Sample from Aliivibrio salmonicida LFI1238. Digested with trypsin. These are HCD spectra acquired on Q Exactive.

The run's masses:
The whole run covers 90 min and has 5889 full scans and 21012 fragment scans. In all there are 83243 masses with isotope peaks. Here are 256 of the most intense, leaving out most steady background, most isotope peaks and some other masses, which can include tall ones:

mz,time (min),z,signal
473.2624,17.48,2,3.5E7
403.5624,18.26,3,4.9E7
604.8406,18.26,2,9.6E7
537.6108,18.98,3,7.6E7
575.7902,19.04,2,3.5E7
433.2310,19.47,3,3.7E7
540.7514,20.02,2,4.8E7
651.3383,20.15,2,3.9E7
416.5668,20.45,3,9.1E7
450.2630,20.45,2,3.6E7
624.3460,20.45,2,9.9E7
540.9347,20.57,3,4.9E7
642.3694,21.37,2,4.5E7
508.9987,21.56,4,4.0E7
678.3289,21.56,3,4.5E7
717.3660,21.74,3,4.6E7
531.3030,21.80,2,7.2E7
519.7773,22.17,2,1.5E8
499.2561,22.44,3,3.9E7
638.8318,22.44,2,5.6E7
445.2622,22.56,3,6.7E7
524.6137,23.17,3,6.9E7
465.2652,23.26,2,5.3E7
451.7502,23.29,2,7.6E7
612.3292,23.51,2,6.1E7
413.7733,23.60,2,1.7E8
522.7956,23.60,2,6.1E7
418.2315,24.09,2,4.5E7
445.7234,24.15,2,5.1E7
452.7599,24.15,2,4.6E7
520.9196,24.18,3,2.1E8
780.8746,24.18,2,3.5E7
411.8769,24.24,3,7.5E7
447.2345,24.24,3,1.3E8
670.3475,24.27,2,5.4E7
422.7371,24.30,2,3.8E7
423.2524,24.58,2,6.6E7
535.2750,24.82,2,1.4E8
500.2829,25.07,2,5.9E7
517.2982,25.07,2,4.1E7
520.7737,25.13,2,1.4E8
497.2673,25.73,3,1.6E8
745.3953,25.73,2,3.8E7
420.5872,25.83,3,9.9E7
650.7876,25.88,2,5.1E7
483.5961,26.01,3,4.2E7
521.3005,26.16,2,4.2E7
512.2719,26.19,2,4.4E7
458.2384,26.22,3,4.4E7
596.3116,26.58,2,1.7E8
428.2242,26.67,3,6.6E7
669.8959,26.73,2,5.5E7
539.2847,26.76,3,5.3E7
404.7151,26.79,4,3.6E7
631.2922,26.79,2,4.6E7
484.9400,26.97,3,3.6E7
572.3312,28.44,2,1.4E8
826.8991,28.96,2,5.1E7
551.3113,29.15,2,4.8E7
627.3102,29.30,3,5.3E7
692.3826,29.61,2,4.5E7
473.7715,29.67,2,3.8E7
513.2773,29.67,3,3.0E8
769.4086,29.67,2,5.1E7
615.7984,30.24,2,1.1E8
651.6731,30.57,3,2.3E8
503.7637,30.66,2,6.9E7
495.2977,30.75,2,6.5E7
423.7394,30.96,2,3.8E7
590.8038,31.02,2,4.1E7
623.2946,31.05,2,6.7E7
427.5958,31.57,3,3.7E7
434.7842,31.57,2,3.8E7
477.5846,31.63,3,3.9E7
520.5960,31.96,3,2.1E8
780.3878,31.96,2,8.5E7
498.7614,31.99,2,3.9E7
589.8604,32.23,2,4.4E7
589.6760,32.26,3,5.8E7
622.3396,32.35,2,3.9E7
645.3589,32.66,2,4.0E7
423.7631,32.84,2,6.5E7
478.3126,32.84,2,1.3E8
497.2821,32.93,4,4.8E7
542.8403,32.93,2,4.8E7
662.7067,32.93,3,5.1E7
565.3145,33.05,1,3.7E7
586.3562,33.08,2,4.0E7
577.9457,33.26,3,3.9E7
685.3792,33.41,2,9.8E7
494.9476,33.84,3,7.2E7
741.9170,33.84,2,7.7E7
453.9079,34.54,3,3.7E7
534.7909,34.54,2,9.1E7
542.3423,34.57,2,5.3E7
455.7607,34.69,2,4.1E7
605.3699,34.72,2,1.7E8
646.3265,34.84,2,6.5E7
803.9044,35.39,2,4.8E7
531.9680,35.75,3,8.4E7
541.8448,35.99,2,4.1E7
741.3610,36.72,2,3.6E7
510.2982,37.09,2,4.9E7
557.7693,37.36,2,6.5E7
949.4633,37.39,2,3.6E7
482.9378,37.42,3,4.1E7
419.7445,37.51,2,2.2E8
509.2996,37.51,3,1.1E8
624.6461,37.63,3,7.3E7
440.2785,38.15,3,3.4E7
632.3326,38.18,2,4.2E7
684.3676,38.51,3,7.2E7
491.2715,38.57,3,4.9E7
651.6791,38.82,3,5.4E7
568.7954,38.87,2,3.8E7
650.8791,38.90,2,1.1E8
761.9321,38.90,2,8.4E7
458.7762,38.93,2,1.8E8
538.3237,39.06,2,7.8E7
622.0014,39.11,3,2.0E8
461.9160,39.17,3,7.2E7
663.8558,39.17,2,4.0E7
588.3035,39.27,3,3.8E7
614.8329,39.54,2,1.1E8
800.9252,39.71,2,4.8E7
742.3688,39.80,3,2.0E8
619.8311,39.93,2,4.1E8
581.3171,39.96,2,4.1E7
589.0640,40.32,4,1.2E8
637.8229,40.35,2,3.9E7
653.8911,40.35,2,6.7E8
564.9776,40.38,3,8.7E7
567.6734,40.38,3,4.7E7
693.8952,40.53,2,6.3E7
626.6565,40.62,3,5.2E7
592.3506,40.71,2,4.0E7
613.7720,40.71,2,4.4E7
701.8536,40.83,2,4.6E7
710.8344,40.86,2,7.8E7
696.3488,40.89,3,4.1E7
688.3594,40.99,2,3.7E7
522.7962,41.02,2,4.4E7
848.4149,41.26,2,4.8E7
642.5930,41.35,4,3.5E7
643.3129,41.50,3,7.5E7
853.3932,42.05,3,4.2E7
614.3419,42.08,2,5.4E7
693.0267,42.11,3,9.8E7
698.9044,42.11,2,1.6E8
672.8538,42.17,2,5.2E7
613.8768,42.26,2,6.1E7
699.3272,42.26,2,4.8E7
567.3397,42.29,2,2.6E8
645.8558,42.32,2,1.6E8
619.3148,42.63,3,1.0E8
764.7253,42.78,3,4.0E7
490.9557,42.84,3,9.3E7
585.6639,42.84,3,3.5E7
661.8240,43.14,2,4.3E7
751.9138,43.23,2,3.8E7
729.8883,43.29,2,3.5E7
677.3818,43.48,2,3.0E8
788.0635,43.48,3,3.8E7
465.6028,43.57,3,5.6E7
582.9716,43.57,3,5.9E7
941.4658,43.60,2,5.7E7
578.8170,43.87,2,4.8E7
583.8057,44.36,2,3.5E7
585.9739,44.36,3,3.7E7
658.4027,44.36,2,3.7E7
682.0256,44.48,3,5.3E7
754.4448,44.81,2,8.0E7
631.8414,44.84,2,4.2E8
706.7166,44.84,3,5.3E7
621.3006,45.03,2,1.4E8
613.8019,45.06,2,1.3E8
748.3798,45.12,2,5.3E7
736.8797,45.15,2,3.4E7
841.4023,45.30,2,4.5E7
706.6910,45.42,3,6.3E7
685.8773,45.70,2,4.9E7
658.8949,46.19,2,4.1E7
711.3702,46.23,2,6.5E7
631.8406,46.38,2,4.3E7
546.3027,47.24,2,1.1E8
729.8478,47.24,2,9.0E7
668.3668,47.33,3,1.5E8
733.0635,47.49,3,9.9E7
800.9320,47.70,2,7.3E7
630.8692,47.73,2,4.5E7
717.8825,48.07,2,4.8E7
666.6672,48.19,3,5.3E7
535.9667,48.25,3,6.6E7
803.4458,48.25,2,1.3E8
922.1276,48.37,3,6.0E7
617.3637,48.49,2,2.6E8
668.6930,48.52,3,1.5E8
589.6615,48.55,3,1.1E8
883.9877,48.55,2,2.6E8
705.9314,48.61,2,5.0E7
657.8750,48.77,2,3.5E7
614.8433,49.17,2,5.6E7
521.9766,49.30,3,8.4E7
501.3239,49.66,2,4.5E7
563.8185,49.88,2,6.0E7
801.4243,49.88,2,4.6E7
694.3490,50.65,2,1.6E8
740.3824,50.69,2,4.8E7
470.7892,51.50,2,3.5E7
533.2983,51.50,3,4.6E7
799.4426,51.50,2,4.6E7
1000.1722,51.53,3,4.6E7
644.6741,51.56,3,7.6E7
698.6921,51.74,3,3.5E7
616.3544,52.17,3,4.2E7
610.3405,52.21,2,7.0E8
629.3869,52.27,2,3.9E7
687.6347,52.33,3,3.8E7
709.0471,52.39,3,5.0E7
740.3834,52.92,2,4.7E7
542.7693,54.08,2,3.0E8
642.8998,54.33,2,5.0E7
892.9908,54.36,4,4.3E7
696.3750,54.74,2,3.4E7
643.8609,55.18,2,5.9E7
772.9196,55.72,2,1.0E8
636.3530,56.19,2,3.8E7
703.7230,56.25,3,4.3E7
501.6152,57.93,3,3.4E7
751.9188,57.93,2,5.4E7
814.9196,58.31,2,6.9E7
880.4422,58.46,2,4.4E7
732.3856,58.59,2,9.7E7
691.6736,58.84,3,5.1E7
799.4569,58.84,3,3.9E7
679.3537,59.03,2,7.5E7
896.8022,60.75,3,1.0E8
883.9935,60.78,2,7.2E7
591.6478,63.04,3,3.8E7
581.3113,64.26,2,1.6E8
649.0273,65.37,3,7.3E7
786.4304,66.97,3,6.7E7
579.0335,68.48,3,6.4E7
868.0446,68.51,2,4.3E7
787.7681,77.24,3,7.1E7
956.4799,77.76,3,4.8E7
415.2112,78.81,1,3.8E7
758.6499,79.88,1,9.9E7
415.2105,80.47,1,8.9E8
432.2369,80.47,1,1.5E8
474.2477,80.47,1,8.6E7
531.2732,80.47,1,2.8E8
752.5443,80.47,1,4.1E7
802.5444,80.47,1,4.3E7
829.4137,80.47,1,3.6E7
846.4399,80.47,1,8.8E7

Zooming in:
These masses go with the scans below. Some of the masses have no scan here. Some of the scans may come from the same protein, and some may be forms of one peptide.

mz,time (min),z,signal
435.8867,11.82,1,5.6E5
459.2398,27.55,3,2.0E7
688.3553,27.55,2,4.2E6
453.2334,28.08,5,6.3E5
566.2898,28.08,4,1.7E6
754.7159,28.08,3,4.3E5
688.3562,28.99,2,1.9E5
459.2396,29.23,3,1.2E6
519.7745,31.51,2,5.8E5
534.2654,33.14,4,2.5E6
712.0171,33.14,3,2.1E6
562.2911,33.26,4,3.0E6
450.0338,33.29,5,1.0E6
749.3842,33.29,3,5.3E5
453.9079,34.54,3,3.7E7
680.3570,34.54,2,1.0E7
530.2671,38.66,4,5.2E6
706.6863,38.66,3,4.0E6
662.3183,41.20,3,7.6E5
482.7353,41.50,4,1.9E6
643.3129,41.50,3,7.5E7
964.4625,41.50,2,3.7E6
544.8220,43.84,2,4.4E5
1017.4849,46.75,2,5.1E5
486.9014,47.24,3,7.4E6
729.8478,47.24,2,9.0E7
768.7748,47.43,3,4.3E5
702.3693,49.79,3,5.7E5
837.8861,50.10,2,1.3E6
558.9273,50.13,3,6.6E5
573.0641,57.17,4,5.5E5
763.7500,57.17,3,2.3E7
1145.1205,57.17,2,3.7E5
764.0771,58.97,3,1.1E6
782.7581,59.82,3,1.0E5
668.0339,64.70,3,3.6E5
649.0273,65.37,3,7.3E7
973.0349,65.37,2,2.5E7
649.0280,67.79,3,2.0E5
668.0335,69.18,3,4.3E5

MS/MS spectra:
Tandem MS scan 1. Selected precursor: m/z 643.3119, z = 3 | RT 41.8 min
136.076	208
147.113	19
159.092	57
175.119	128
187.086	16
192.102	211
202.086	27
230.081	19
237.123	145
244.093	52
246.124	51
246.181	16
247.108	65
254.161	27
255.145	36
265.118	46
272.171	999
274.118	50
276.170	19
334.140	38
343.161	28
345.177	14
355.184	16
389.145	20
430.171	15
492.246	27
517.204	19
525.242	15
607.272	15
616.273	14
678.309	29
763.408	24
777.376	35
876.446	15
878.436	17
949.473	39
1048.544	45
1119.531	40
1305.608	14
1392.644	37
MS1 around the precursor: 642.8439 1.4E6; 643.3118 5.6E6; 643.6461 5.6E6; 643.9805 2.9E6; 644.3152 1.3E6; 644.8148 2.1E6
Annotation:
272.171: y2
136.076: imm. Y
237.123: a2
175.119: y1
247.108: b2-H2O
159.092: imm. W
244.093: internal DQ
246.124: internal SW-CO
274.118: internal SW
265.118: b2
1048.544: y9
949.473: y8
334.140: b3-H2O
255.145: y2-NH3
343.161: internal DQV
492.246: internal DFKT
254.161: y2-H2O
763.408: y6
389.145: internal SWD
276.170: internal FK
517.204: internal SWDQ
878.436: y7
430.171: internal WDQ
345.177: internal KTD
Putative peptide: YTSWDQVVADFKTDPR
How sure: high, 90%

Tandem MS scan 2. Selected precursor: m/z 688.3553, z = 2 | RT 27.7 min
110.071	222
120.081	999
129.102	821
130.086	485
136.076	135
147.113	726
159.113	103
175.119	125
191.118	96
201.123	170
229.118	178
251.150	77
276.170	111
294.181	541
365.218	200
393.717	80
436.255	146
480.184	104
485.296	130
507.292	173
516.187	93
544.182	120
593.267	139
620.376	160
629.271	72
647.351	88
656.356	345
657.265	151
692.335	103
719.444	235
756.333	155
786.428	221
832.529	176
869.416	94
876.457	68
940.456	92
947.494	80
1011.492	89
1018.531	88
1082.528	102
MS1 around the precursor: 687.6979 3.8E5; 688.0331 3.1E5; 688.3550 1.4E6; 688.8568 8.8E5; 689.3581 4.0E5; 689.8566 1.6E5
Annotation:
120.081: imm. F
129.102: y1-H2O
147.113: y1
294.181: y2
130.086: y1-NH3
656.356: parent-CH4SO++
719.444: y7
110.071: imm. H
365.218: y3
832.529: y8
507.292: y5
620.376: y6
756.333: b7
657.265: b6
436.255: y4
593.267: b6-CH4SO
485.296: y9++
544.182: b5
276.170: y2-H2O
480.184: b5-CH4SO
692.335: b7-CH4SO
1082.528: b11
869.416: b8
516.187: a5
940.456: b9
1011.492: b10
1018.531: b11-CH4SO
947.494: b10-CH4SO
251.150: internal HL
629.271: a6
876.457: b9-CH4SO
Putative peptide: GSM(+15.99)DHLVIAAAFK
How sure: very high, 99%

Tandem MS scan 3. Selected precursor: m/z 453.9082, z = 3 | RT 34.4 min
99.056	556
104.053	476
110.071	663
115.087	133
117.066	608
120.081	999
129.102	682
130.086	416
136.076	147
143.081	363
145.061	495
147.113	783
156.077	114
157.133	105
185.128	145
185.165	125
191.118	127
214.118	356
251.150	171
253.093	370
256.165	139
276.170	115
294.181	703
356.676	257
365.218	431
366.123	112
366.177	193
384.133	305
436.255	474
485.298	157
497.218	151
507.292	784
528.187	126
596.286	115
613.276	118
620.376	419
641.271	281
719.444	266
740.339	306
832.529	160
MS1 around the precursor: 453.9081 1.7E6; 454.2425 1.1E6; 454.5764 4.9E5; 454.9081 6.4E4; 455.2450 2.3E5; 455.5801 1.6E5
Against scan 2, this peptide measures about 15.99 Da lighter. Recurring here: that scan's y2, y3, y4, y5, y6, y7, y8 and y9++. Moved by the same mass: that scan's b5 to 528.187, b6 to 641.271, b7 to 740.339.
Annotation:
120.081: imm. F
507.292: y5
147.113: y1
294.181: y2
129.102: y1-H2O
110.071: imm. H
117.066: a2
145.061: b2
104.053: imm. M
436.255: y4
365.218: y3
620.376: y6
130.086: y1-NH3
253.093: internal DH
143.081: internal AA
214.118: internal AAA
740.339: b7
384.133: internal MDH
641.271: b6
719.444: y7
366.177: internal DHL
251.150: internal HL
832.529: y8
485.298: y9++
497.218: internal MDHL
185.128: internal IA
256.165: internal IAA
115.087: internal AA-CO
528.187: b5
613.276: a6
276.170: y2-H2O
157.133: internal IA-CO
Putative peptide: GSMDHLVIAAAFK
How sure: very high, 99%

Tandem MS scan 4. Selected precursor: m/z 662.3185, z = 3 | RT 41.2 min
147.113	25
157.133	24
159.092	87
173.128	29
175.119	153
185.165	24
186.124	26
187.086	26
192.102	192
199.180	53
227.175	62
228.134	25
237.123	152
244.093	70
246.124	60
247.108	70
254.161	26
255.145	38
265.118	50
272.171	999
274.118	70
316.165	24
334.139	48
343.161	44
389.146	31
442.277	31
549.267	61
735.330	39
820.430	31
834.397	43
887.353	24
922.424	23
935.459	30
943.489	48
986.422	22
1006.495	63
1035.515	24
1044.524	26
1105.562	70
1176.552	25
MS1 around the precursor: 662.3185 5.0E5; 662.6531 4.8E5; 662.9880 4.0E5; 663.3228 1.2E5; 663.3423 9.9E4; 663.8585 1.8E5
Annotation:
272.171: y2
175.119: y1
237.123: a2
159.092: imm. W
247.108: b2-H2O
244.093: internal DQ
274.118: internal SW
1105.562: y9
1006.495: y8
549.267: internal DFK(+57.02)T
246.124: internal SW-CO
265.118: b2
334.139: b3-H2O
343.161: internal DQV
255.145: y2-NH3
389.146: internal SWD
820.430: y6
935.459: y7
254.161: y2-H2O
228.134: internal QV
Putative peptide: YTSWDQVVADFK(+57.02)TDPR
How sure: very low, 35%

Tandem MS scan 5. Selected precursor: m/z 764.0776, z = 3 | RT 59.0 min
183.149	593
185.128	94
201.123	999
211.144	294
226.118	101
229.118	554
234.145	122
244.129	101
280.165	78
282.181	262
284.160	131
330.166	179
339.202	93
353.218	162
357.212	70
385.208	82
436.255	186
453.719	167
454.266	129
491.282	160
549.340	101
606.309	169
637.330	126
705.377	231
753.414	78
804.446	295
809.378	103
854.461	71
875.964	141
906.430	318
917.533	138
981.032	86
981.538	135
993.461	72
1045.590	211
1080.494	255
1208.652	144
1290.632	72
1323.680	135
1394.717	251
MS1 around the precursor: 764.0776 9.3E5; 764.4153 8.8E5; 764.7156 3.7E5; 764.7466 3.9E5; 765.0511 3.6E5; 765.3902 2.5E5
Annotation:
201.123: a2
183.149: internal PI-CO
229.118: b2
804.446: y7
211.144: internal PI
282.181: internal PIA
1394.717: y13
705.377: y6
1045.590: y10
330.166: b3
606.309: y5
353.218: internal PIAA
491.282: y4
1208.652: y11
875.964: y17++
917.533: y8
1323.680: y12
981.538: y19++ M+1
454.266: internal PIAAT
234.145: y2
244.129: internal N(+0.98)K
185.128: internal IA
981.032: y19++
357.212: internal IAAT
Putative peptide: DLTPIAATIADYGAIVVN(+0.98)KESK
How sure: very high, 99%

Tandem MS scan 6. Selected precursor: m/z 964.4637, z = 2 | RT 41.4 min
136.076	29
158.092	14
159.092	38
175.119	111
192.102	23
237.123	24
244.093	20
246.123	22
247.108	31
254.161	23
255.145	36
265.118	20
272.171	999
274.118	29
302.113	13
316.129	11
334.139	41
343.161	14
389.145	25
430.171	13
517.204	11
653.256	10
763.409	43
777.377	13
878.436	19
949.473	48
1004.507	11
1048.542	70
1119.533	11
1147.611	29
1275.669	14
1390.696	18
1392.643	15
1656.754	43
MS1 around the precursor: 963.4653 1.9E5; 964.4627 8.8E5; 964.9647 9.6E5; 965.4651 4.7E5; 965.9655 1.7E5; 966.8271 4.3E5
The same neutral mass as scan 1, at another charge and at about the same time. The peaks in common include that scan's b2, y1, y2, y6, y7, y8 and y9.
Annotation:
272.171: y2
175.119: y1
1048.542: y9
949.473: y8
1656.754: b14
763.409: y6
334.139: b3-H2O
159.092: imm. W
255.145: y2-NH3
247.108: b2-H2O
274.118: internal SW
1147.611: y10
136.076: imm. Y
389.145: internal SWD
237.123: a2
254.161: y2-H2O
246.123: internal SW-CO
244.093: internal DQ
265.118: b2
878.436: y7
1390.696: y12
343.161: internal DQV
1275.669: y11
158.092: y1-NH3
430.171: internal WDQ
302.113: internal WD
517.204: internal SWDQ
653.256: b5
Putative peptide: YTSWDQVVADFKTDPR
How sure: very high, 99%

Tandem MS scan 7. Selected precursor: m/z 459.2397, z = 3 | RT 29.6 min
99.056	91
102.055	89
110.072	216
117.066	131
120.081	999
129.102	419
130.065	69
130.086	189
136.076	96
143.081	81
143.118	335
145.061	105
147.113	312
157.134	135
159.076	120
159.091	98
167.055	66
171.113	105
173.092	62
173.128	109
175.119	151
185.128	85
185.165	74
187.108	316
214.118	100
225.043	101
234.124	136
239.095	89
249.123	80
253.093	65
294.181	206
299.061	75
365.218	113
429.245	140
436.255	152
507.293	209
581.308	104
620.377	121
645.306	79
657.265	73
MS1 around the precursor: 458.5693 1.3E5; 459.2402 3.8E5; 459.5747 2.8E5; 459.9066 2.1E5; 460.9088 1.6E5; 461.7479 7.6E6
The same neutral mass as scan 2, in a different charge state, but 2 min later. The peaks in common include that scan's b6, y1, y2, y3, y4, y5 and y6.
Annotation:
120.081: imm. F
129.102: y1-H2O
147.113: y1
110.072: imm. H
507.293: y5
294.181: y2
130.086: y1-NH3
436.255: y4
157.134: internal IA-CO
117.066: a2
620.377: y6
365.218: y3
145.061: b2
214.118: internal AAA
185.128: internal IA
143.081: internal AA
657.265: b6
253.093: internal DH
Putative peptide: GSM(+15.99)DHLVIAAAFK
How sure: very high, 99%

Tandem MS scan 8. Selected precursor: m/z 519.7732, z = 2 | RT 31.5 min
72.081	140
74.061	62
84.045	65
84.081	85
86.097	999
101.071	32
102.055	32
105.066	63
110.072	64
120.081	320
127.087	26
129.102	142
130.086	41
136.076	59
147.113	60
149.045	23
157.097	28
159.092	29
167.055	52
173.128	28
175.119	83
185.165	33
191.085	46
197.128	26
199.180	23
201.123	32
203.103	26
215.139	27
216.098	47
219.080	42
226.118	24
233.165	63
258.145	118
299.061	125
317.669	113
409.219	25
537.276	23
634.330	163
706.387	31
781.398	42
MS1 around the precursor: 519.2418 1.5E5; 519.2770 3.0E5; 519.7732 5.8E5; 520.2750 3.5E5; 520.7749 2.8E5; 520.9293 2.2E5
Annotation:
86.097: imm. L/I
120.081: imm. F
634.330: y5
258.145: b3
317.669: y5++
175.119: y1
84.045: imm. Q-NH3
216.098: internal QS
781.398: y6
101.071: imm. Q
409.219: y3
226.118: internal PQ
537.276: y4
Putative peptide: SGIFPQSFR
How sure: very high, 99%

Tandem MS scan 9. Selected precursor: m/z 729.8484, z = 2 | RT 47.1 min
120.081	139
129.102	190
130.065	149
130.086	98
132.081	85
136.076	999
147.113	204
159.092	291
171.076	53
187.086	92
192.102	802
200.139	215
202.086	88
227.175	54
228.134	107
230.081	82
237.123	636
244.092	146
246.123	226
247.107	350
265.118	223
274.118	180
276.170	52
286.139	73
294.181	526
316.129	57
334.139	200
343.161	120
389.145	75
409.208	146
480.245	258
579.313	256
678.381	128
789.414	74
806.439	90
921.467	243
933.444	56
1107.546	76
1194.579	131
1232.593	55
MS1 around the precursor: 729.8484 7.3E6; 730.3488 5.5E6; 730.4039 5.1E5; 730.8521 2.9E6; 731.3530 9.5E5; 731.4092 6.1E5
Relative to scan 6, this peptide measures about 469.23 Da lighter. Shared peaks include that scan's b2. Shifted by that mass: scan 6's y6 to 294.181 (y2 here), y7 to 409.208 (y3 here), y8 to 480.245 (y4 here), y9 to 579.313 (y5 here), y10 to 678.381 (y6 here).
Annotation:
136.076: imm. Y
237.123: a2
294.181: y2
247.107: b2-H2O
159.092: imm. W
480.245: y4
579.313: y5
921.467: y8
246.123: internal SW-CO
265.118: b2
200.139: internal QV-CO
147.113: y1
334.139: b3-H2O
129.102: y1-H2O
274.118: internal SW
409.208: y3
244.092: internal DQ
120.081: imm. F
1194.579: y10
678.381: y6
343.161: internal DQV
228.134: internal QV
130.086: y1-NH3
806.439: y7
1107.546: y9
389.145: internal SWD
789.414: y7-NH3
286.139: internal VAD
276.170: y2-H2O
Putative peptide: YTSWDQVVADFK
How sure: very high, 99%

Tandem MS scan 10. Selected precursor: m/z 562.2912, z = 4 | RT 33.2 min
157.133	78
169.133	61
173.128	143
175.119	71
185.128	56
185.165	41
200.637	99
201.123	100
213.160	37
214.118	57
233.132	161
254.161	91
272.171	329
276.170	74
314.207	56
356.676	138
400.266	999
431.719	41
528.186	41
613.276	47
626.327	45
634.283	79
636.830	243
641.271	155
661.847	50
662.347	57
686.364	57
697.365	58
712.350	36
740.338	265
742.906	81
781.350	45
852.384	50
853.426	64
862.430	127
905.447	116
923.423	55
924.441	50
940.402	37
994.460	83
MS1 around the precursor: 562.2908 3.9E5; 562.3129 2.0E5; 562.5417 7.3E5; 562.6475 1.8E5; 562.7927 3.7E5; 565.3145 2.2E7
Against scan 3, this peptide measures about 886.43 Da heavier. Shared peaks include scan 3's b5, b6 and b7.
Annotation:
400.266: y3
740.338: b7
641.271: b6
905.447: y8
200.637: y3++
254.161: internal PR
157.133: internal IA-CO
276.170: internal FK
853.426: b8
697.365: y13++
214.118: internal AAA
662.347: b13-H2O++
185.128: internal IA
661.847: y12++
613.276: a6
626.327: y11++
528.186: b5
185.165: internal LV-CO
213.160: internal LV
Putative peptide: GSMDHLVIAAAFKGEGFDPRK
How sure: high, 90%

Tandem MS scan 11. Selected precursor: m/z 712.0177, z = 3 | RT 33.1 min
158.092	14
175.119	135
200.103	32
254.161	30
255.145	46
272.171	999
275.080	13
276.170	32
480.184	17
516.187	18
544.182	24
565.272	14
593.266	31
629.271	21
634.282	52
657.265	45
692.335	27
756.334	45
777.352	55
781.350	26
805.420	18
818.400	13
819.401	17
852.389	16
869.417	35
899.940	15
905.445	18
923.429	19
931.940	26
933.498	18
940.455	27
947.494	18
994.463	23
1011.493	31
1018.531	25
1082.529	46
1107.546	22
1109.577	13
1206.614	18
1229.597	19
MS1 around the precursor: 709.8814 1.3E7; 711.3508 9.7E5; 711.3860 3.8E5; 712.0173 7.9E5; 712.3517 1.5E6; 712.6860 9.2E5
Compared with scan 2, the neutral mass is about 758.34 Da heavier. Recurring here: that scan's b5, b6, b7, b8, b9, b10 and b11. Moved by the same mass: that scan's y1 to 905.445 (y8 here).
Annotation:
272.171: y2
175.119: y1
777.352: y7
255.145: y2-NH3
1082.529: b11
756.334: b7
657.265: b6
869.417: b8
276.170: internal FK
1011.493: b10
593.266: b6-CH4SO
254.161: y2-H2O
940.455: b9
692.335: b7-CH4SO
931.940: b18++
1018.531: b11-CH4SO
544.182: b5
629.271: a6
923.429: b18-NH3++
1229.597: b12
516.187: a5
947.494: b10-CH4SO
805.420: b8-CH4SO
905.445: y8
480.184: b5-CH4SO
158.092: y1-NH3
Putative peptide: GSM(+15.99)DHLVIAAAFKGEGFDPR
How sure: very high, 99%

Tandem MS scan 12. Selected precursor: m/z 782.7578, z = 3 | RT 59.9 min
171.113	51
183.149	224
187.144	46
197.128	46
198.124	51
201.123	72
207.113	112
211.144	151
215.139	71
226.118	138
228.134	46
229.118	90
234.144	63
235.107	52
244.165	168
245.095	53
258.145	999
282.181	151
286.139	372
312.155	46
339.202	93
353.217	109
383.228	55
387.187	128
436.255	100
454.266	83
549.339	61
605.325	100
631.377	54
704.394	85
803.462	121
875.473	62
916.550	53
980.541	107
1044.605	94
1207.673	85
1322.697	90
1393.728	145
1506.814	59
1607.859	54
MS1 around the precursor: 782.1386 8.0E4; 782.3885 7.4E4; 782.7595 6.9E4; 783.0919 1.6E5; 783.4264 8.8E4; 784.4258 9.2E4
Annotation:
258.145: a2
286.139: b2
183.149: internal PI-CO
282.181: internal PIA
211.144: internal PI
1393.728: y13
387.187: b3
803.462: y7
353.217: internal PIAA
980.541: y19++
605.325: y5
1044.605: y10
1322.697: y12
1207.673: y11
704.394: y6
454.266: internal PIAAT
215.139: internal LT
234.144: y2
875.473: y17++
1506.814: y14
383.228: internal TPIA
1607.859: y15
916.550: y8
197.128: internal LT-H2O
187.144: internal LT-CO
Putative peptide: (+57.02)-DLTPIAATIADYGAIVVNKESK
How sure: moderate, 70%

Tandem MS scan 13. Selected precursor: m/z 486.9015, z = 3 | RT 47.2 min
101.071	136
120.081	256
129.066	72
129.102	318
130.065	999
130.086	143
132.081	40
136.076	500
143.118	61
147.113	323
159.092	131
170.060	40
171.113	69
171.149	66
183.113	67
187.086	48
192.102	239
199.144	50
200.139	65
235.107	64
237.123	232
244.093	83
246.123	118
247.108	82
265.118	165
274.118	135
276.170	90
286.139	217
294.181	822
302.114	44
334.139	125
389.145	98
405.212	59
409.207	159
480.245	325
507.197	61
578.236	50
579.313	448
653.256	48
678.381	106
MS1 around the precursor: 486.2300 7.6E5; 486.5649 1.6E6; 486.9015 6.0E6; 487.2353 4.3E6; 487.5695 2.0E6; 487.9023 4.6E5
Same neutral mass as scan 9, in a different charge state and at about the same time. Recurring here: scan 9's b2, y1, y2, y3, y4, y5 and y6.
Annotation:
294.181: y2
136.076: imm. Y
579.313: y5
480.245: y4
147.113: y1
129.102: y1-H2O
120.081: imm. F
237.123: a2
286.139: internal VAD
265.118: b2
409.207: y3
130.086: y1-NH3
101.071: imm. Q
274.118: internal SW
159.092: imm. W
334.139: b3-H2O
246.123: internal SW-CO
678.381: y6
389.145: internal SWD
276.170: y2-H2O
244.093: internal DQ
247.108: b2-H2O
171.113: internal VA
171.149: internal VV-CO
143.118: internal VA-CO
199.144: internal VV
653.256: b5
302.114: internal WD
Putative peptide: YTSWDQVVADFK
How sure: very high, 99%

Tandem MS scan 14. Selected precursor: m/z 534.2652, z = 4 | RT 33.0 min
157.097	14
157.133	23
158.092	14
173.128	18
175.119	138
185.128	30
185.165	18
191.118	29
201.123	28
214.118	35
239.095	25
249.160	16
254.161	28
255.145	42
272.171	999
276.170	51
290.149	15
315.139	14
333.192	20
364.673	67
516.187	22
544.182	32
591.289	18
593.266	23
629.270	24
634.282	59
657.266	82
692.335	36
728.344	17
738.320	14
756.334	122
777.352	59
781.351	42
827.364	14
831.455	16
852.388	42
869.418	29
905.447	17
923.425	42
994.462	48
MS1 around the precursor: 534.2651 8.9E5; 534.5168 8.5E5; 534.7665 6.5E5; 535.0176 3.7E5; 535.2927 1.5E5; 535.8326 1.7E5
Same neutral mass as scan 11, at another charge and at about the same time. The peaks in common include that scan's b5, b6, b7, b8, y1, y2, y7 and y8.
Annotation:
272.171: y2
175.119: y1
756.334: b7
657.266: b6
777.352: y7
276.170: internal FK
255.145: y2-NH3
923.425: b18-NH3++
692.335: b7-CH4SO
214.118: internal AAA
544.182: b5
185.128: internal IA
869.418: b8
254.161: y2-H2O
629.270: a6
157.133: internal IA-CO
593.266: b6-CH4SO
516.187: a5
333.192: internal FKG
591.289: y5
905.447: y8
728.344: a7
290.149: internal AAF
158.092: y1-NH3
738.320: b7-H2O
Putative peptide: GSM(+15.99)DHLVIAAAFKGEGFDPR
How sure: high, 90%

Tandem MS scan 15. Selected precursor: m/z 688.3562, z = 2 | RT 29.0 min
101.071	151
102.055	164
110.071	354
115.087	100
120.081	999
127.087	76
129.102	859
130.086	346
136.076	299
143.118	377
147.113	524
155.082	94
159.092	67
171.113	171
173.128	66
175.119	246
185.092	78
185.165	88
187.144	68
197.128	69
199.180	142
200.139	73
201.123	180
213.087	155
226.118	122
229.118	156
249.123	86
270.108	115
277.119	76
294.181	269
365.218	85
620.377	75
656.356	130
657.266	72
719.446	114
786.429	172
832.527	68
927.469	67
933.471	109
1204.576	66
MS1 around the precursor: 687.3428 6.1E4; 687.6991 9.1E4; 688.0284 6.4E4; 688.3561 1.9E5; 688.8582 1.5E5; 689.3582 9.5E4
The same neutral mass as scan 7, in a different charge state. Shared peaks include that scan's b6, y1, y2, y3 and y6.
Annotation:
120.081: imm. F
129.102: y1-H2O
147.113: y1
110.071: imm. H
130.086: y1-NH3
294.181: y2
656.356: parent-CH4SO++
719.446: y7
365.218: y3
620.377: y6
657.266: b6
832.527: y8
Putative peptide: GSM(+15.99)DHLVIAAAFK
How sure: very high, 99%

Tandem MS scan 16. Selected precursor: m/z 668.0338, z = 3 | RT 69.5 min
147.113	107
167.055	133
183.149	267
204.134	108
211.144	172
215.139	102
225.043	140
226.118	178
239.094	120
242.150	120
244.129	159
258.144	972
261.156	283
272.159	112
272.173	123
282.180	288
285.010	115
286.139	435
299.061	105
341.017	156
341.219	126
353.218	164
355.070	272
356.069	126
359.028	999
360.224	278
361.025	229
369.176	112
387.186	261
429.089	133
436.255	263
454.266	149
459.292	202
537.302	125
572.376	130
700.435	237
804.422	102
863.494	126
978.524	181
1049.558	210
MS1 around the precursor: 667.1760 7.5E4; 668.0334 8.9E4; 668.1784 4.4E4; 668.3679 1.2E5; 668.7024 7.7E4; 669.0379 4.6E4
Annotation:
258.144: a2
286.139: b2
282.180: internal PIA
261.156: y2
360.224: y3
183.149: internal PI-CO
387.186: b3
700.435: y7
1049.558: y10
459.292: y4
978.524: y9
211.144: internal PI
353.218: internal PIAA
244.129: y2-NH3
454.266: internal PIAAT
572.376: y5
863.494: y8
341.219: internal GAIV
242.150: internal GAI
369.176: b3-H2O
147.113: y1
215.139: internal LT
Putative peptide: (+57.02)-DLTPIAATIADYGAIVVNK
How sure: moderate, 70%

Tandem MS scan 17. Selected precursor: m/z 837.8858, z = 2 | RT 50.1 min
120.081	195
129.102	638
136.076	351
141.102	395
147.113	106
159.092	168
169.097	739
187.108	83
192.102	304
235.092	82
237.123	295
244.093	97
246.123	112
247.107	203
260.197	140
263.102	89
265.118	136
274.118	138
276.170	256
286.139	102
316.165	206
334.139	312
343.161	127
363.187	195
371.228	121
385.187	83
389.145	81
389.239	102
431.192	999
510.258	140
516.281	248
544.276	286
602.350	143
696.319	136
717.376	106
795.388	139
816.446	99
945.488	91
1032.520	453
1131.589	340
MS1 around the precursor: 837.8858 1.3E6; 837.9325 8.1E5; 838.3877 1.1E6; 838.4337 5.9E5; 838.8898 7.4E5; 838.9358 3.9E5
Against scan 13, this peptide measures about 216.07 Da heavier. The peaks in common include scan 13's b2. Moved by the same mass: that scan's y1 to 363.187 (y3 here), y2 to 510.258 (y4 here), y4 to 696.319 (y6 here), y5 to 795.388 (y7 here).
Annotation:
136.076: imm. Y
334.139: b3-H2O
237.123: a2
247.107: b2-H2O
120.081: imm. F
363.187: y3
159.092: imm. W
510.258: y4
795.388: y7
265.118: b2
696.319: y6
343.161: internal DQV
286.139: internal VAD
235.092: y2
389.145: internal SWD
Putative peptide: YTSWDQVVADFKTD
How sure: high, 90%

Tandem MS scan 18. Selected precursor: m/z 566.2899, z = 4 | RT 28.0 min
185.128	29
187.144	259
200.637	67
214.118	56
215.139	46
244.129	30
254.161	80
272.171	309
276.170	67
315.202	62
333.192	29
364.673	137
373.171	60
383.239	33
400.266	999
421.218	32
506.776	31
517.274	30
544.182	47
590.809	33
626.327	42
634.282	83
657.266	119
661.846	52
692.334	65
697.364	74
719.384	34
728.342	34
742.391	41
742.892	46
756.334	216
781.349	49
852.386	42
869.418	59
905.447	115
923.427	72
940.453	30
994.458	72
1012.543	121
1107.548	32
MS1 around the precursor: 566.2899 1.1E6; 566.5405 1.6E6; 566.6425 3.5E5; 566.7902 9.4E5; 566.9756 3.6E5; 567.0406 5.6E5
Relative to scan 10, the neutral mass is about 15.99 Da heavier. The peaks in common include scan 10's y3, y3++, y8, y11++, y12++ and y13++. Shifted by that mass: scan 10's b5 to 544.182, b6 to 657.266, b7 to 756.334, b8 to 869.418.
Annotation:
400.266: y3
756.334: b7
657.266: b6
905.447: y8
254.161: internal PR
697.364: y13++
923.427: b18-NH3++
276.170: internal FK
200.637: y3++
692.334: b7-CH4SO
869.418: b8
214.118: internal AAA
661.846: y12++
544.182: b5
626.327: y11++
728.342: a7
719.384: y6
383.239: y3-NH3
590.809: y10++
517.274: y9++
940.453: b9
333.192: internal FKG
185.128: internal IA
Putative peptide: GSM(+15.99)DHLVIAAAFKGEGFDPRK
How sure: very high, 99%

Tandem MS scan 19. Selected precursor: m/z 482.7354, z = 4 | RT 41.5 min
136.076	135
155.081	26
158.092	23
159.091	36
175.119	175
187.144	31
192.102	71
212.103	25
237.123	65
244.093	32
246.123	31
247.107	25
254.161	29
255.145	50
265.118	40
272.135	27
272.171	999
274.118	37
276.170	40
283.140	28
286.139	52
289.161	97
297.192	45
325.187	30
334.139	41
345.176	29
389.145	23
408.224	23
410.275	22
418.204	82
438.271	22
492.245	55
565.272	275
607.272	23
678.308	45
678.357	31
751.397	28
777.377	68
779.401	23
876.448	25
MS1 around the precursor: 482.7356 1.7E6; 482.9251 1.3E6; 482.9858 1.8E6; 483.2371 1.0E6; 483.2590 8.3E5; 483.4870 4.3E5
Same neutral mass as scan 6, at another charge and at about the same time. Shared peaks include scan 6's b2, y1 and y2.
Annotation:
272.171: y2
175.119: y1
136.076: imm. Y
237.123: a2
492.245: internal DFKT
286.139: internal VAD
255.145: y6+++
334.139: b3-H2O
265.118: b2
276.170: internal FK
274.118: internal SW
159.091: imm. W
244.093: internal DQ
246.123: internal SW-CO
254.161: y2-H2O
345.176: internal KTD
247.107: b2-H2O
389.145: internal SWD
158.092: y1-NH3
Putative peptide: YTSWDQVVADFKTDPR
How sure: high, 90%

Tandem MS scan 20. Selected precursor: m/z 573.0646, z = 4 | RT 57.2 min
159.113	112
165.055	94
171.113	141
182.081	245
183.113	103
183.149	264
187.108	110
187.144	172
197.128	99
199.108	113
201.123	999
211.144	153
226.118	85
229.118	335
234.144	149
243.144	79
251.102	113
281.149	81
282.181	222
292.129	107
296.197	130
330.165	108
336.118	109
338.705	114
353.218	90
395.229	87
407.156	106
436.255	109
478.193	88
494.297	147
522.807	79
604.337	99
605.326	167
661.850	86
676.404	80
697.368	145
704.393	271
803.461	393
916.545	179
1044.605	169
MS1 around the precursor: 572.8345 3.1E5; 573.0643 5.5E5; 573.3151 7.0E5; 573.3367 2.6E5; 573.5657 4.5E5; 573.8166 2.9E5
Compared with scan 5, the neutral mass is about 0.98 Da lighter. Shared peaks include scan 5's b2, b3 and y2. Shifted by that mass: that scan's y5 to 605.326, y6 to 704.393, y7 to 803.461, y8 to 916.545, y10 to 1044.605.
Annotation:
201.123: a2
803.461: y7
229.118: b2
704.393: y6
183.149: internal PI-CO
282.181: internal PIA
916.545: y8
1044.605: y10
605.326: y5
211.144: internal PI
234.144: y2
494.297: y9++
697.368: y13++
171.113: internal TP-CO
199.108: internal TP
336.118: internal DYG
330.165: b3
292.129: internal YGA
407.156: internal ADYG
604.337: y11++
353.218: internal PIAA
661.850: y12++
522.807: y10++
243.144: internal NK
Putative peptide: DLTPIAATIADYGAIVVNKESK
How sure: very high, 99%

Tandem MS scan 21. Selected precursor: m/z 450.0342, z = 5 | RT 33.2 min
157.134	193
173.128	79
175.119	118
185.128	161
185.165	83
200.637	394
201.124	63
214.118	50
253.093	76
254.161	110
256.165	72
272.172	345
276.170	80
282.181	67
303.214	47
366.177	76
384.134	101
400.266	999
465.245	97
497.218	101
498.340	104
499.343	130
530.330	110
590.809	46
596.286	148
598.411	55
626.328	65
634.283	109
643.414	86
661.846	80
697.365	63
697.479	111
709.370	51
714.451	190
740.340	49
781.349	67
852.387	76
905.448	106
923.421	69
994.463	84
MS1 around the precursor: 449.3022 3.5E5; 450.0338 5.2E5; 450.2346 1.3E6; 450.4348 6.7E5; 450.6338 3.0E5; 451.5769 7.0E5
The same neutral mass as scan 10, at another charge and at about the same time. Shared peaks include that scan's b7, y3, y3++, y8, y11++, y12++ and y13++.
Annotation:
400.266: y3
200.637: y3++
905.448: y8
384.134: internal MDH
497.218: internal MDHL
465.245: y13+++
661.846: y12++
366.177: internal DHL
256.165: internal IAA
626.328: y11++
697.365: y13++
214.118: internal AAA
740.340: b7
303.214: y2
590.809: y10++
Putative peptide: GSMDHLVIAAAFKGEGFDPRK
How sure: high, 90%

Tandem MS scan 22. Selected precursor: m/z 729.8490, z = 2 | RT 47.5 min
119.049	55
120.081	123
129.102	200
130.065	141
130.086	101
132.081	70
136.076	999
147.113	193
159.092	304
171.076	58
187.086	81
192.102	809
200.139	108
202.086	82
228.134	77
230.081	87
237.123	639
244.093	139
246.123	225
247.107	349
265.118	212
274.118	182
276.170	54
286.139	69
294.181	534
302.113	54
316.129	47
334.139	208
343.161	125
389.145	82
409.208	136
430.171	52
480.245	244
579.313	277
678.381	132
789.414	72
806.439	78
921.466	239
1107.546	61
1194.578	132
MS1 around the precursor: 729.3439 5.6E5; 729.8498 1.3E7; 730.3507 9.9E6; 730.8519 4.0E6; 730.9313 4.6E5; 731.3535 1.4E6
Same neutral mass as scan 13, at another charge and at about the same time. Recurring here: that scan's b2, y1, y2, y3, y4, y5 and y6.
Annotation:
136.076: imm. Y
237.123: a2
294.181: y2
247.107: b2-H2O
159.092: imm. W
579.313: y5
480.245: y4
921.466: y8
246.123: internal SW-CO
265.118: b2
334.139: b3-H2O
129.102: y1-H2O
147.113: y1
274.118: internal SW
244.093: internal DQ
409.208: y3
1194.578: y10
678.381: y6
343.161: internal DQV
120.081: imm. F
200.139: internal QV-CO
130.086: y1-NH3
389.145: internal SWD
806.439: y7
228.134: internal QV
789.414: y7-NH3
286.139: internal VAD
1107.546: y9
302.113: internal WD
276.170: y2-H2O
430.171: internal WDQ
Putative peptide: YTSWDQVVADFK
How sure: very high, 99%

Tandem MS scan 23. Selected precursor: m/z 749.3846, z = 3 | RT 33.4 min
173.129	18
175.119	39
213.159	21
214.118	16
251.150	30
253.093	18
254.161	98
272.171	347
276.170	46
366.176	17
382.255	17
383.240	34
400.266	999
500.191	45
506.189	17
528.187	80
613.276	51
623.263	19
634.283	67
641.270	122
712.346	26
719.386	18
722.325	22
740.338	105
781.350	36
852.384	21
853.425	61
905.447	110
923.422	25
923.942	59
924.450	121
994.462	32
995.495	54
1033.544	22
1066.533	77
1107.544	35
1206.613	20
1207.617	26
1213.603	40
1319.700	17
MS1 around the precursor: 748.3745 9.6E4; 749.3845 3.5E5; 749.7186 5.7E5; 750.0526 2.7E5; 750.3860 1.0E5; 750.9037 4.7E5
The same neutral mass as scan 21, at another charge and at about the same time. Shared peaks include that scan's b7, y3 and y8.
Annotation:
400.266: y3
641.270: b6
924.450: b18++ M+1
905.447: y8
740.338: b7
254.161: internal PR
528.187: b5
1066.533: b11
853.425: b8
923.942: b18++
995.495: b10
613.276: a6
276.170: internal FK
500.191: a5
1213.603: b12
383.240: y3-NH3
251.150: internal HL
712.346: a7
722.325: b7-H2O
1033.544: y9
213.159: internal LV
623.263: b6-H2O
719.386: y6
253.093: internal DH
366.176: internal DHL
382.255: y3-H2O
214.118: internal AAA
Putative peptide: GSMDHLVIAAAFKGEGFDPRK
How sure: very high, 99%

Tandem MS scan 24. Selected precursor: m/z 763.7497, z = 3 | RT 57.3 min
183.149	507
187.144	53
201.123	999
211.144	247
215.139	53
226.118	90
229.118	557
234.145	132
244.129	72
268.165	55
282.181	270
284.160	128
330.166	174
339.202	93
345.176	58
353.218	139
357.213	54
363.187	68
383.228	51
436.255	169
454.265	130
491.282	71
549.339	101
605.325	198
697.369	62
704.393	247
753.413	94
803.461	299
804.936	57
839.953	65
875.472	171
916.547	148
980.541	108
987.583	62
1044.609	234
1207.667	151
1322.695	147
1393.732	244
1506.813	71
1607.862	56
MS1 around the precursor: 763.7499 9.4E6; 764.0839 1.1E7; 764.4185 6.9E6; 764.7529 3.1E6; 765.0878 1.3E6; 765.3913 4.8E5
The same neutral mass as scan 20, at another charge and at about the same time. Shared peaks include scan 20's b3, y2, y5, y6, y7, y8, y10 and y13++.
Annotation:
201.123: a2
229.118: b2
183.149: internal PI-CO
803.461: y7
282.181: internal PIA
211.144: internal PI
704.393: y6
1393.732: y13
1044.609: y10
605.325: y5
330.166: b3
875.472: y17++
1207.667: y11
916.547: y8
1322.695: y12
353.218: internal PIAA
234.145: y2
454.265: internal PIAAT
980.541: y19++
226.118: internal AAT-H2O
244.129: internal AAT
491.282: y4
1506.813: y14
363.187: y3
839.953: y16++
697.369: y13++
987.583: y9
345.176: y3-H2O
1607.862: y15
357.213: internal IAAT
187.144: internal LT-CO
215.139: internal LT
383.228: internal TPIA
Putative peptide: DLTPIAATIADYGAIVVNKESK
How sure: very high, 99%

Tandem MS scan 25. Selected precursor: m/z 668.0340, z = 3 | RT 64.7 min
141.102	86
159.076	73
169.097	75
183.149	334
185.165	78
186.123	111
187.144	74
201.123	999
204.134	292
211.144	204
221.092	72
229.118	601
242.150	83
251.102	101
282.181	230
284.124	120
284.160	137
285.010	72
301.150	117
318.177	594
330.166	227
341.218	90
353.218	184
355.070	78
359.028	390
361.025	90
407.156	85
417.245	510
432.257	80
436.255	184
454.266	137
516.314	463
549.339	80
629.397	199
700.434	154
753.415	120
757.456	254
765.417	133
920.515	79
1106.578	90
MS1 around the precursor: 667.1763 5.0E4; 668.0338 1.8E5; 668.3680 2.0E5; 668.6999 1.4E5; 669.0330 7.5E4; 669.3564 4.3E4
Annotation: no assignments
Putative peptide: none found

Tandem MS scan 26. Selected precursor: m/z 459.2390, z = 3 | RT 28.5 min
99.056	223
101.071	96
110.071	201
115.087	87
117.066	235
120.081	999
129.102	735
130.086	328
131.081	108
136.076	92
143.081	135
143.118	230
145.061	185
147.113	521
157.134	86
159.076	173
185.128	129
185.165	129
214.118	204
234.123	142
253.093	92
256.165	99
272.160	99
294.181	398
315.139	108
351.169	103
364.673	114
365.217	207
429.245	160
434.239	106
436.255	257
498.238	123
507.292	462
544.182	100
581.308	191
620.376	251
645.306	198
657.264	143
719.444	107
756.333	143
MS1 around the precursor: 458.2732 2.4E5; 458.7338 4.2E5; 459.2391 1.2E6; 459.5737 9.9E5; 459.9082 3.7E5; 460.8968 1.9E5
The same neutral mass as scan 2, in a different charge state. The peaks in common include scan 2's b7, y1, y2, y3, y4, y5, y6 and y7.
Annotation:
120.081: imm. F
129.102: y1-H2O
147.113: y1
507.292: y5
294.181: y2
130.086: y1-NH3
436.255: y4
620.376: y6
117.066: a2
365.217: y3
214.118: internal AAA
110.071: imm. H
145.061: b2
657.264: b6
756.333: b7
143.081: internal AA
185.128: internal IA
719.444: y7
544.182: b5
256.165: internal IAA
253.093: internal DH
115.087: internal AA-CO
157.134: internal IA-CO
Putative peptide: GSM(+15.99)DHLVIAAAFK
How sure: very high, 99%

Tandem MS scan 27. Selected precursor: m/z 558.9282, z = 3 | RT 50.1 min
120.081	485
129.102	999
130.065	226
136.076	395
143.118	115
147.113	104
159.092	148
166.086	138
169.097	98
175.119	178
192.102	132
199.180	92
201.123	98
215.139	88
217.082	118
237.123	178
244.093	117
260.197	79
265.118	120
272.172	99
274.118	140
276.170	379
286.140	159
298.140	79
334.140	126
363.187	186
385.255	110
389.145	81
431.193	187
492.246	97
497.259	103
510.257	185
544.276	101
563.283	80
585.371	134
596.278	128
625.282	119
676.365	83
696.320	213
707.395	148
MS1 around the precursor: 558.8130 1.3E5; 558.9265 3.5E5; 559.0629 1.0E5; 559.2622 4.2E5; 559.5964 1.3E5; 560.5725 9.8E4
Same neutral mass as scan 17, at another charge and at about the same time. Recurring here: scan 17's b2, y3, y4 and y6.
Annotation:
120.081: imm. F
136.076: imm. Y
696.320: y6
363.187: y3
510.257: y4
237.123: a2
286.140: internal VAD
159.092: imm. W
334.140: b3-H2O
265.118: b2
625.282: y5
217.082: y2-H2O
492.246: y4-H2O
389.145: internal SWD
Putative peptide: YTSWDQVVADFKTD
How sure: high, 90%

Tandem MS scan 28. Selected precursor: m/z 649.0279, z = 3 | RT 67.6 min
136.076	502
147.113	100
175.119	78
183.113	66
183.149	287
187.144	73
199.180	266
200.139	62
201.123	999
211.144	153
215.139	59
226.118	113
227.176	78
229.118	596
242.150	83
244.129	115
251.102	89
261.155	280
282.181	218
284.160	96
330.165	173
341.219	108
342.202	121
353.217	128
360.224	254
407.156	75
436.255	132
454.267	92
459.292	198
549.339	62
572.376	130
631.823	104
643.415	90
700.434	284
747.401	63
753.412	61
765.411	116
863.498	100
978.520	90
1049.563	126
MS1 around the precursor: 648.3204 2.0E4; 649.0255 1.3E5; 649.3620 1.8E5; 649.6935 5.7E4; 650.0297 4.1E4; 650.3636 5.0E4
Compared with scan 24, this peptide measures about 344.17 Da lighter. Shared peaks include that scan's b2 and b3. Moved by the same mass: scan 24's y4 to 147.113 (y1 here), y5 to 261.155 (y2 here), y6 to 360.224 (y3 here), y7 to 459.292 (y4 here), y8 to 572.376 (y5 here).
Annotation:
201.123: a2
229.118: b2
136.076: imm. Y
183.149: internal PI-CO
700.434: y7
261.155: y2
360.224: y3
282.181: internal PIA
459.292: y4
330.165: b3
211.144: internal PI
572.376: y5
353.217: internal PIAA
1049.563: y10
765.411: b8-H2O
244.129: y2-NH3
341.219: internal GAIV
863.498: y8
147.113: y1
454.267: internal PIAAT
643.415: y6
978.520: y9
242.150: internal GAI
407.156: internal ADYG
187.144: internal LT-CO
215.139: internal LT
Putative peptide: DLTPIAATIADYGAIVVNK
How sure: very high, 99%

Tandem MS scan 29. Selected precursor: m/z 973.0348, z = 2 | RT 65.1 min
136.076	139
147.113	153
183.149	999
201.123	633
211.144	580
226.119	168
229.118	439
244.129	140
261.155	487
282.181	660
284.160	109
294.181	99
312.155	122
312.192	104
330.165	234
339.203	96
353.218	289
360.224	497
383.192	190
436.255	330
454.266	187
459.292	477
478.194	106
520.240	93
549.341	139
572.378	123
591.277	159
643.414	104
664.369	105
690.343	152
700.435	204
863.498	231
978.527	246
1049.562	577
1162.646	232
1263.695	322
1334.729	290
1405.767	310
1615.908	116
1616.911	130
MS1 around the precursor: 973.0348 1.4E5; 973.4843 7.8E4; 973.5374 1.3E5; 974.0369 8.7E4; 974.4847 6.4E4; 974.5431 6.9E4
Same neutral mass as scan 28, in a different charge state, but 3 min earlier. Shared peaks include scan 28's y3, y4, y5, y6, y7, y8, y9 and y10.
Annotation:
183.149: internal PI-CO
282.181: internal PIA
201.123: a2
211.144: internal PI
1049.562: y10
360.224: y3
261.155: y2
459.292: y4
229.118: b2
1263.695: y12
1405.767: y14
1334.729: y13
353.218: internal PIAA
978.527: y9
330.165: b3
1162.646: y11
863.498: y8
700.435: y7
454.266: internal PIAAT
147.113: y1
244.129: y2-NH3
136.076: imm. Y
1616.911: y16 M+1
572.378: y5
312.155: b3-H2O
1615.908: y16
664.369: b7-H2O
312.192: internal LTP
643.414: y6
294.181: internal LTP-H2O
Putative peptide: DLTPIAATIADYGAIVVNK
How sure: very high, 99%

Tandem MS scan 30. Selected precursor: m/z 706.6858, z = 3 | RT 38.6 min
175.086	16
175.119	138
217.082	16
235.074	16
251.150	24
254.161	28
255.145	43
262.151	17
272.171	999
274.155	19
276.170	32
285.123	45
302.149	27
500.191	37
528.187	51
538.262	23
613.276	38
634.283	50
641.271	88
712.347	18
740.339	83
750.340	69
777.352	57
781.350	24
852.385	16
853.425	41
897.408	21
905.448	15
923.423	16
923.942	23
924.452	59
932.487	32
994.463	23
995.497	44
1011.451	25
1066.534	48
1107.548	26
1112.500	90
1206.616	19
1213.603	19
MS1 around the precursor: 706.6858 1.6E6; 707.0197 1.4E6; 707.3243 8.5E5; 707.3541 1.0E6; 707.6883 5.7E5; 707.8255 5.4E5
Against scan 11, this peptide measures about 16.00 Da lighter. Recurring here: scan 11's y1, y2, y7 and y8. Moved by the same mass: scan 11's b5 to 528.187, b6 to 641.271, b7 to 740.339, b8 to 853.425, b9 to 924.452.
Annotation:
272.171: y2
175.119: y1
641.271: b6
740.339: b7
924.452: b9
777.352: y7
528.187: b5
1066.534: b11
995.497: b10
255.145: y2-NH3
853.425: b8
613.276: a6
500.191: a5
276.170: internal FK
254.161: y2-H2O
251.150: internal HL
923.942: b18++
1213.603: b12
712.347: a7
905.448: y8
Putative peptide: GSMDHLVIAAAFKGEGFDPR
How sure: very high, 99%

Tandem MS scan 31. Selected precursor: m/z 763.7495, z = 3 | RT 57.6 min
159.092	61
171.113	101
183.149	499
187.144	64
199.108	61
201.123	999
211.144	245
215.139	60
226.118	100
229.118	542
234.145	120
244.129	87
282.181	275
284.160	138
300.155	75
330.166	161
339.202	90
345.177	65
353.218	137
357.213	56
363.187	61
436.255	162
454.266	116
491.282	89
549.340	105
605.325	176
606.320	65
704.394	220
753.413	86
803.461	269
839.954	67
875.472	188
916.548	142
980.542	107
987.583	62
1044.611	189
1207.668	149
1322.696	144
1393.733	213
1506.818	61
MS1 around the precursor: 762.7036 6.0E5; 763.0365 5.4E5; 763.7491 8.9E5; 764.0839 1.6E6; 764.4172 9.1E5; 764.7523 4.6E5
Same precursor as scan 24 and at about the same time. The peaks in common include that scan's y10, y11, y12, y13, y14, y16++, y17++ and y19++.
Annotation:
201.123: a2
229.118: b2
183.149: internal PI-CO
282.181: internal PIA
803.461: y7
211.144: internal PI
704.394: y6
1393.733: y13
1044.611: y10
875.472: y17++
605.325: y5
330.166: b3
1207.668: y11
1322.696: y12
916.548: y8
353.218: internal PIAA
234.145: y2
454.266: internal PIAAT
980.542: y19++
171.113: internal TP-CO
226.118: internal AAT-H2O
491.282: y4
244.129: internal AAT
300.155: internal IAD
839.954: y16++
345.177: y3-H2O
187.144: internal LT-CO
987.583: y9
363.187: y3
1506.818: y14
199.108: internal TP
215.139: internal LT
357.213: internal IAAT
Putative peptide: DLTPIAATIADYGAIVVNKESK
How sure: very high, 99%

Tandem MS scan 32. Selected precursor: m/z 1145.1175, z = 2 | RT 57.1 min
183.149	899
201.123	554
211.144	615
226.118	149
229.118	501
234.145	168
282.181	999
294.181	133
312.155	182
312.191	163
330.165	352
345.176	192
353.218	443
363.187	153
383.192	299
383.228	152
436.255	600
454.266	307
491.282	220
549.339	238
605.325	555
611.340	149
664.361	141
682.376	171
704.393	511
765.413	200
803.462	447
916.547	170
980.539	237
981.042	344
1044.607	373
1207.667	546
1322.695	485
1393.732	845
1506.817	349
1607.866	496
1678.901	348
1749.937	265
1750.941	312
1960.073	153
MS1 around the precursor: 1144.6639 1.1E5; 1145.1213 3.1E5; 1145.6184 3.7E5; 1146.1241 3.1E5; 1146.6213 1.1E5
Same neutral mass as scan 31, in a different charge state. The peaks in common include that scan's y7, y8, y10, y11, y12, y13, y14 and y19++.
Annotation:
282.181: internal PIA
183.149: internal PI-CO
1393.732: y13
211.144: internal PI
605.325: y5
201.123: a2
1207.667: y11
704.393: y6
229.118: b2
1607.866: y15
1322.695: y12
803.462: y7
353.218: internal PIAA
1044.607: y10
330.165: b3
1506.817: y14
1678.901: y16
981.042: y19++ M+1
1750.941: y17 M+1
454.266: internal PIAAT
1749.937: y17
980.539: y19++
491.282: y4
765.413: b8-H2O
345.176: y3-H2O
312.155: b3-H2O
682.376: b7
916.547: y8
234.145: y2
312.191: internal LTP
1960.073: y19
363.187: y3
383.228: internal TPIA
611.340: b6
664.361: b7-H2O
294.181: internal LTP-H2O
Putative peptide: DLTPIAATIADYGAIVVNKESK
How sure: very high, 99%

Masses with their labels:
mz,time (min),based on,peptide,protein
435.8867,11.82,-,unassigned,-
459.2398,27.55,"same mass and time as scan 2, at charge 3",GSM(+15.99)DHLVIAAAFK,Exported protein (B6EIK7)
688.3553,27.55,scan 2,GSM(+15.99)DHLVIAAAFK,Exported protein (B6EIK7)
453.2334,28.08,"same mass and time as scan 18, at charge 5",GSM(+15.99)DHLVIAAAFKGEGFDPRK,Exported protein (B6EIK7)
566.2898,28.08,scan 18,GSM(+15.99)DHLVIAAAFKGEGFDPRK,Exported protein (B6EIK7)
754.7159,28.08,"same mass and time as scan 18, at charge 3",GSM(+15.99)DHLVIAAAFKGEGFDPRK,Exported protein (B6EIK7)
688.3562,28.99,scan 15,GSM(+15.99)DHLVIAAAFK,Exported protein (B6EIK7)
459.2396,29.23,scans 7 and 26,GSM(+15.99)DHLVIAAAFK,Exported protein (B6EIK7)
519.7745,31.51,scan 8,SGIFPQSFR,Exported protein (B6EIK7)
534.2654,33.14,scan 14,GSM(+15.99)DHLVIAAAFKGEGFDPR,Exported protein (B6EIK7)
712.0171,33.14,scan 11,GSM(+15.99)DHLVIAAAFKGEGFDPR,Exported protein (B6EIK7)
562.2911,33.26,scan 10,GSMDHLVIAAAFKGEGFDPRK,Exported protein (B6EIK7)
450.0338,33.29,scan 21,GSMDHLVIAAAFKGEGFDPRK,Exported protein (B6EIK7)
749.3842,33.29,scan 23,GSMDHLVIAAAFKGEGFDPRK,Exported protein (B6EIK7)
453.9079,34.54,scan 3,GSMDHLVIAAAFK,Exported protein (B6EIK7)
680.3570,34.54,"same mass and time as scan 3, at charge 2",GSMDHLVIAAAFK,Exported protein (B6EIK7)
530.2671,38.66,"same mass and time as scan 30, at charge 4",GSMDHLVIAAAFKGEGFDPR,Exported protein (B6EIK7)
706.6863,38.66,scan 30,GSMDHLVIAAAFKGEGFDPR,Exported protein (B6EIK7)
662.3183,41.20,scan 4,YTSWDQVVADFK(+57.02)TDPR (only a guess),"Exported protein (B6EIK7), if the peptide is right"
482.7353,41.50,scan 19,YTSWDQVVADFKTDPR,Exported protein (B6EIK7)
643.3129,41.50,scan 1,YTSWDQVVADFKTDPR,Exported protein (B6EIK7)
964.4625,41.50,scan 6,YTSWDQVVADFKTDPR,Exported protein (B6EIK7)
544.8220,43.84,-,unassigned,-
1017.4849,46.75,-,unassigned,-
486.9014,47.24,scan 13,YTSWDQVVADFK,Exported protein (B6EIK7)
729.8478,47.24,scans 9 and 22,YTSWDQVVADFK,Exported protein (B6EIK7)
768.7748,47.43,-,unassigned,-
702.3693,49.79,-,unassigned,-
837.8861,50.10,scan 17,YTSWDQVVADFKTD,Exported protein (B6EIK7)
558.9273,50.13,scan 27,YTSWDQVVADFKTD,Exported protein (B6EIK7)
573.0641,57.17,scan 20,DLTPIAATIADYGAIVVNKESK,Exported protein (B6EIK7)
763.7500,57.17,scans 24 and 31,DLTPIAATIADYGAIVVNKESK,Exported protein (B6EIK7)
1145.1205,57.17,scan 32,DLTPIAATIADYGAIVVNKESK,Exported protein (B6EIK7)
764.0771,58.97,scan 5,DLTPIAATIADYGAIVVN(+0.98)KESK,Exported protein (B6EIK7)
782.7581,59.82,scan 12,(+57.02)-DLTPIAATIADYGAIVVNKESK (uncertain),"Exported protein (B6EIK7), if the peptide is right"
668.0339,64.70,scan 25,unassigned,-
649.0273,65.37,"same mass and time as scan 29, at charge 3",DLTPIAATIADYGAIVVNK,Exported protein (B6EIK7)
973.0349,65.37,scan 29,DLTPIAATIADYGAIVVNK,Exported protein (B6EIK7)
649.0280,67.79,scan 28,DLTPIAATIADYGAIVVNK,Exported protein (B6EIK7)
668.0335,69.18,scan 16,(+57.02)-DLTPIAATIADYGAIVVNK (uncertain),"Exported protein (B6EIK7), if the peptide is right"

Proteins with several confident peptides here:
- Scans 1, 2, 3, 5, 6, 7, 8, 9, 10, 11, 13, 14, 15, 17, 18, 19, 20, 21, 22, 23, 24, 26, 27, 28, 29, 30, 31 and 32: 9 peptides of Exported protein (VSAL_I2192, B6EIK7). These scans cover residues 108-154 and 165-185 of its 328 residues. Scans 4, 12 and 16 may belong here too.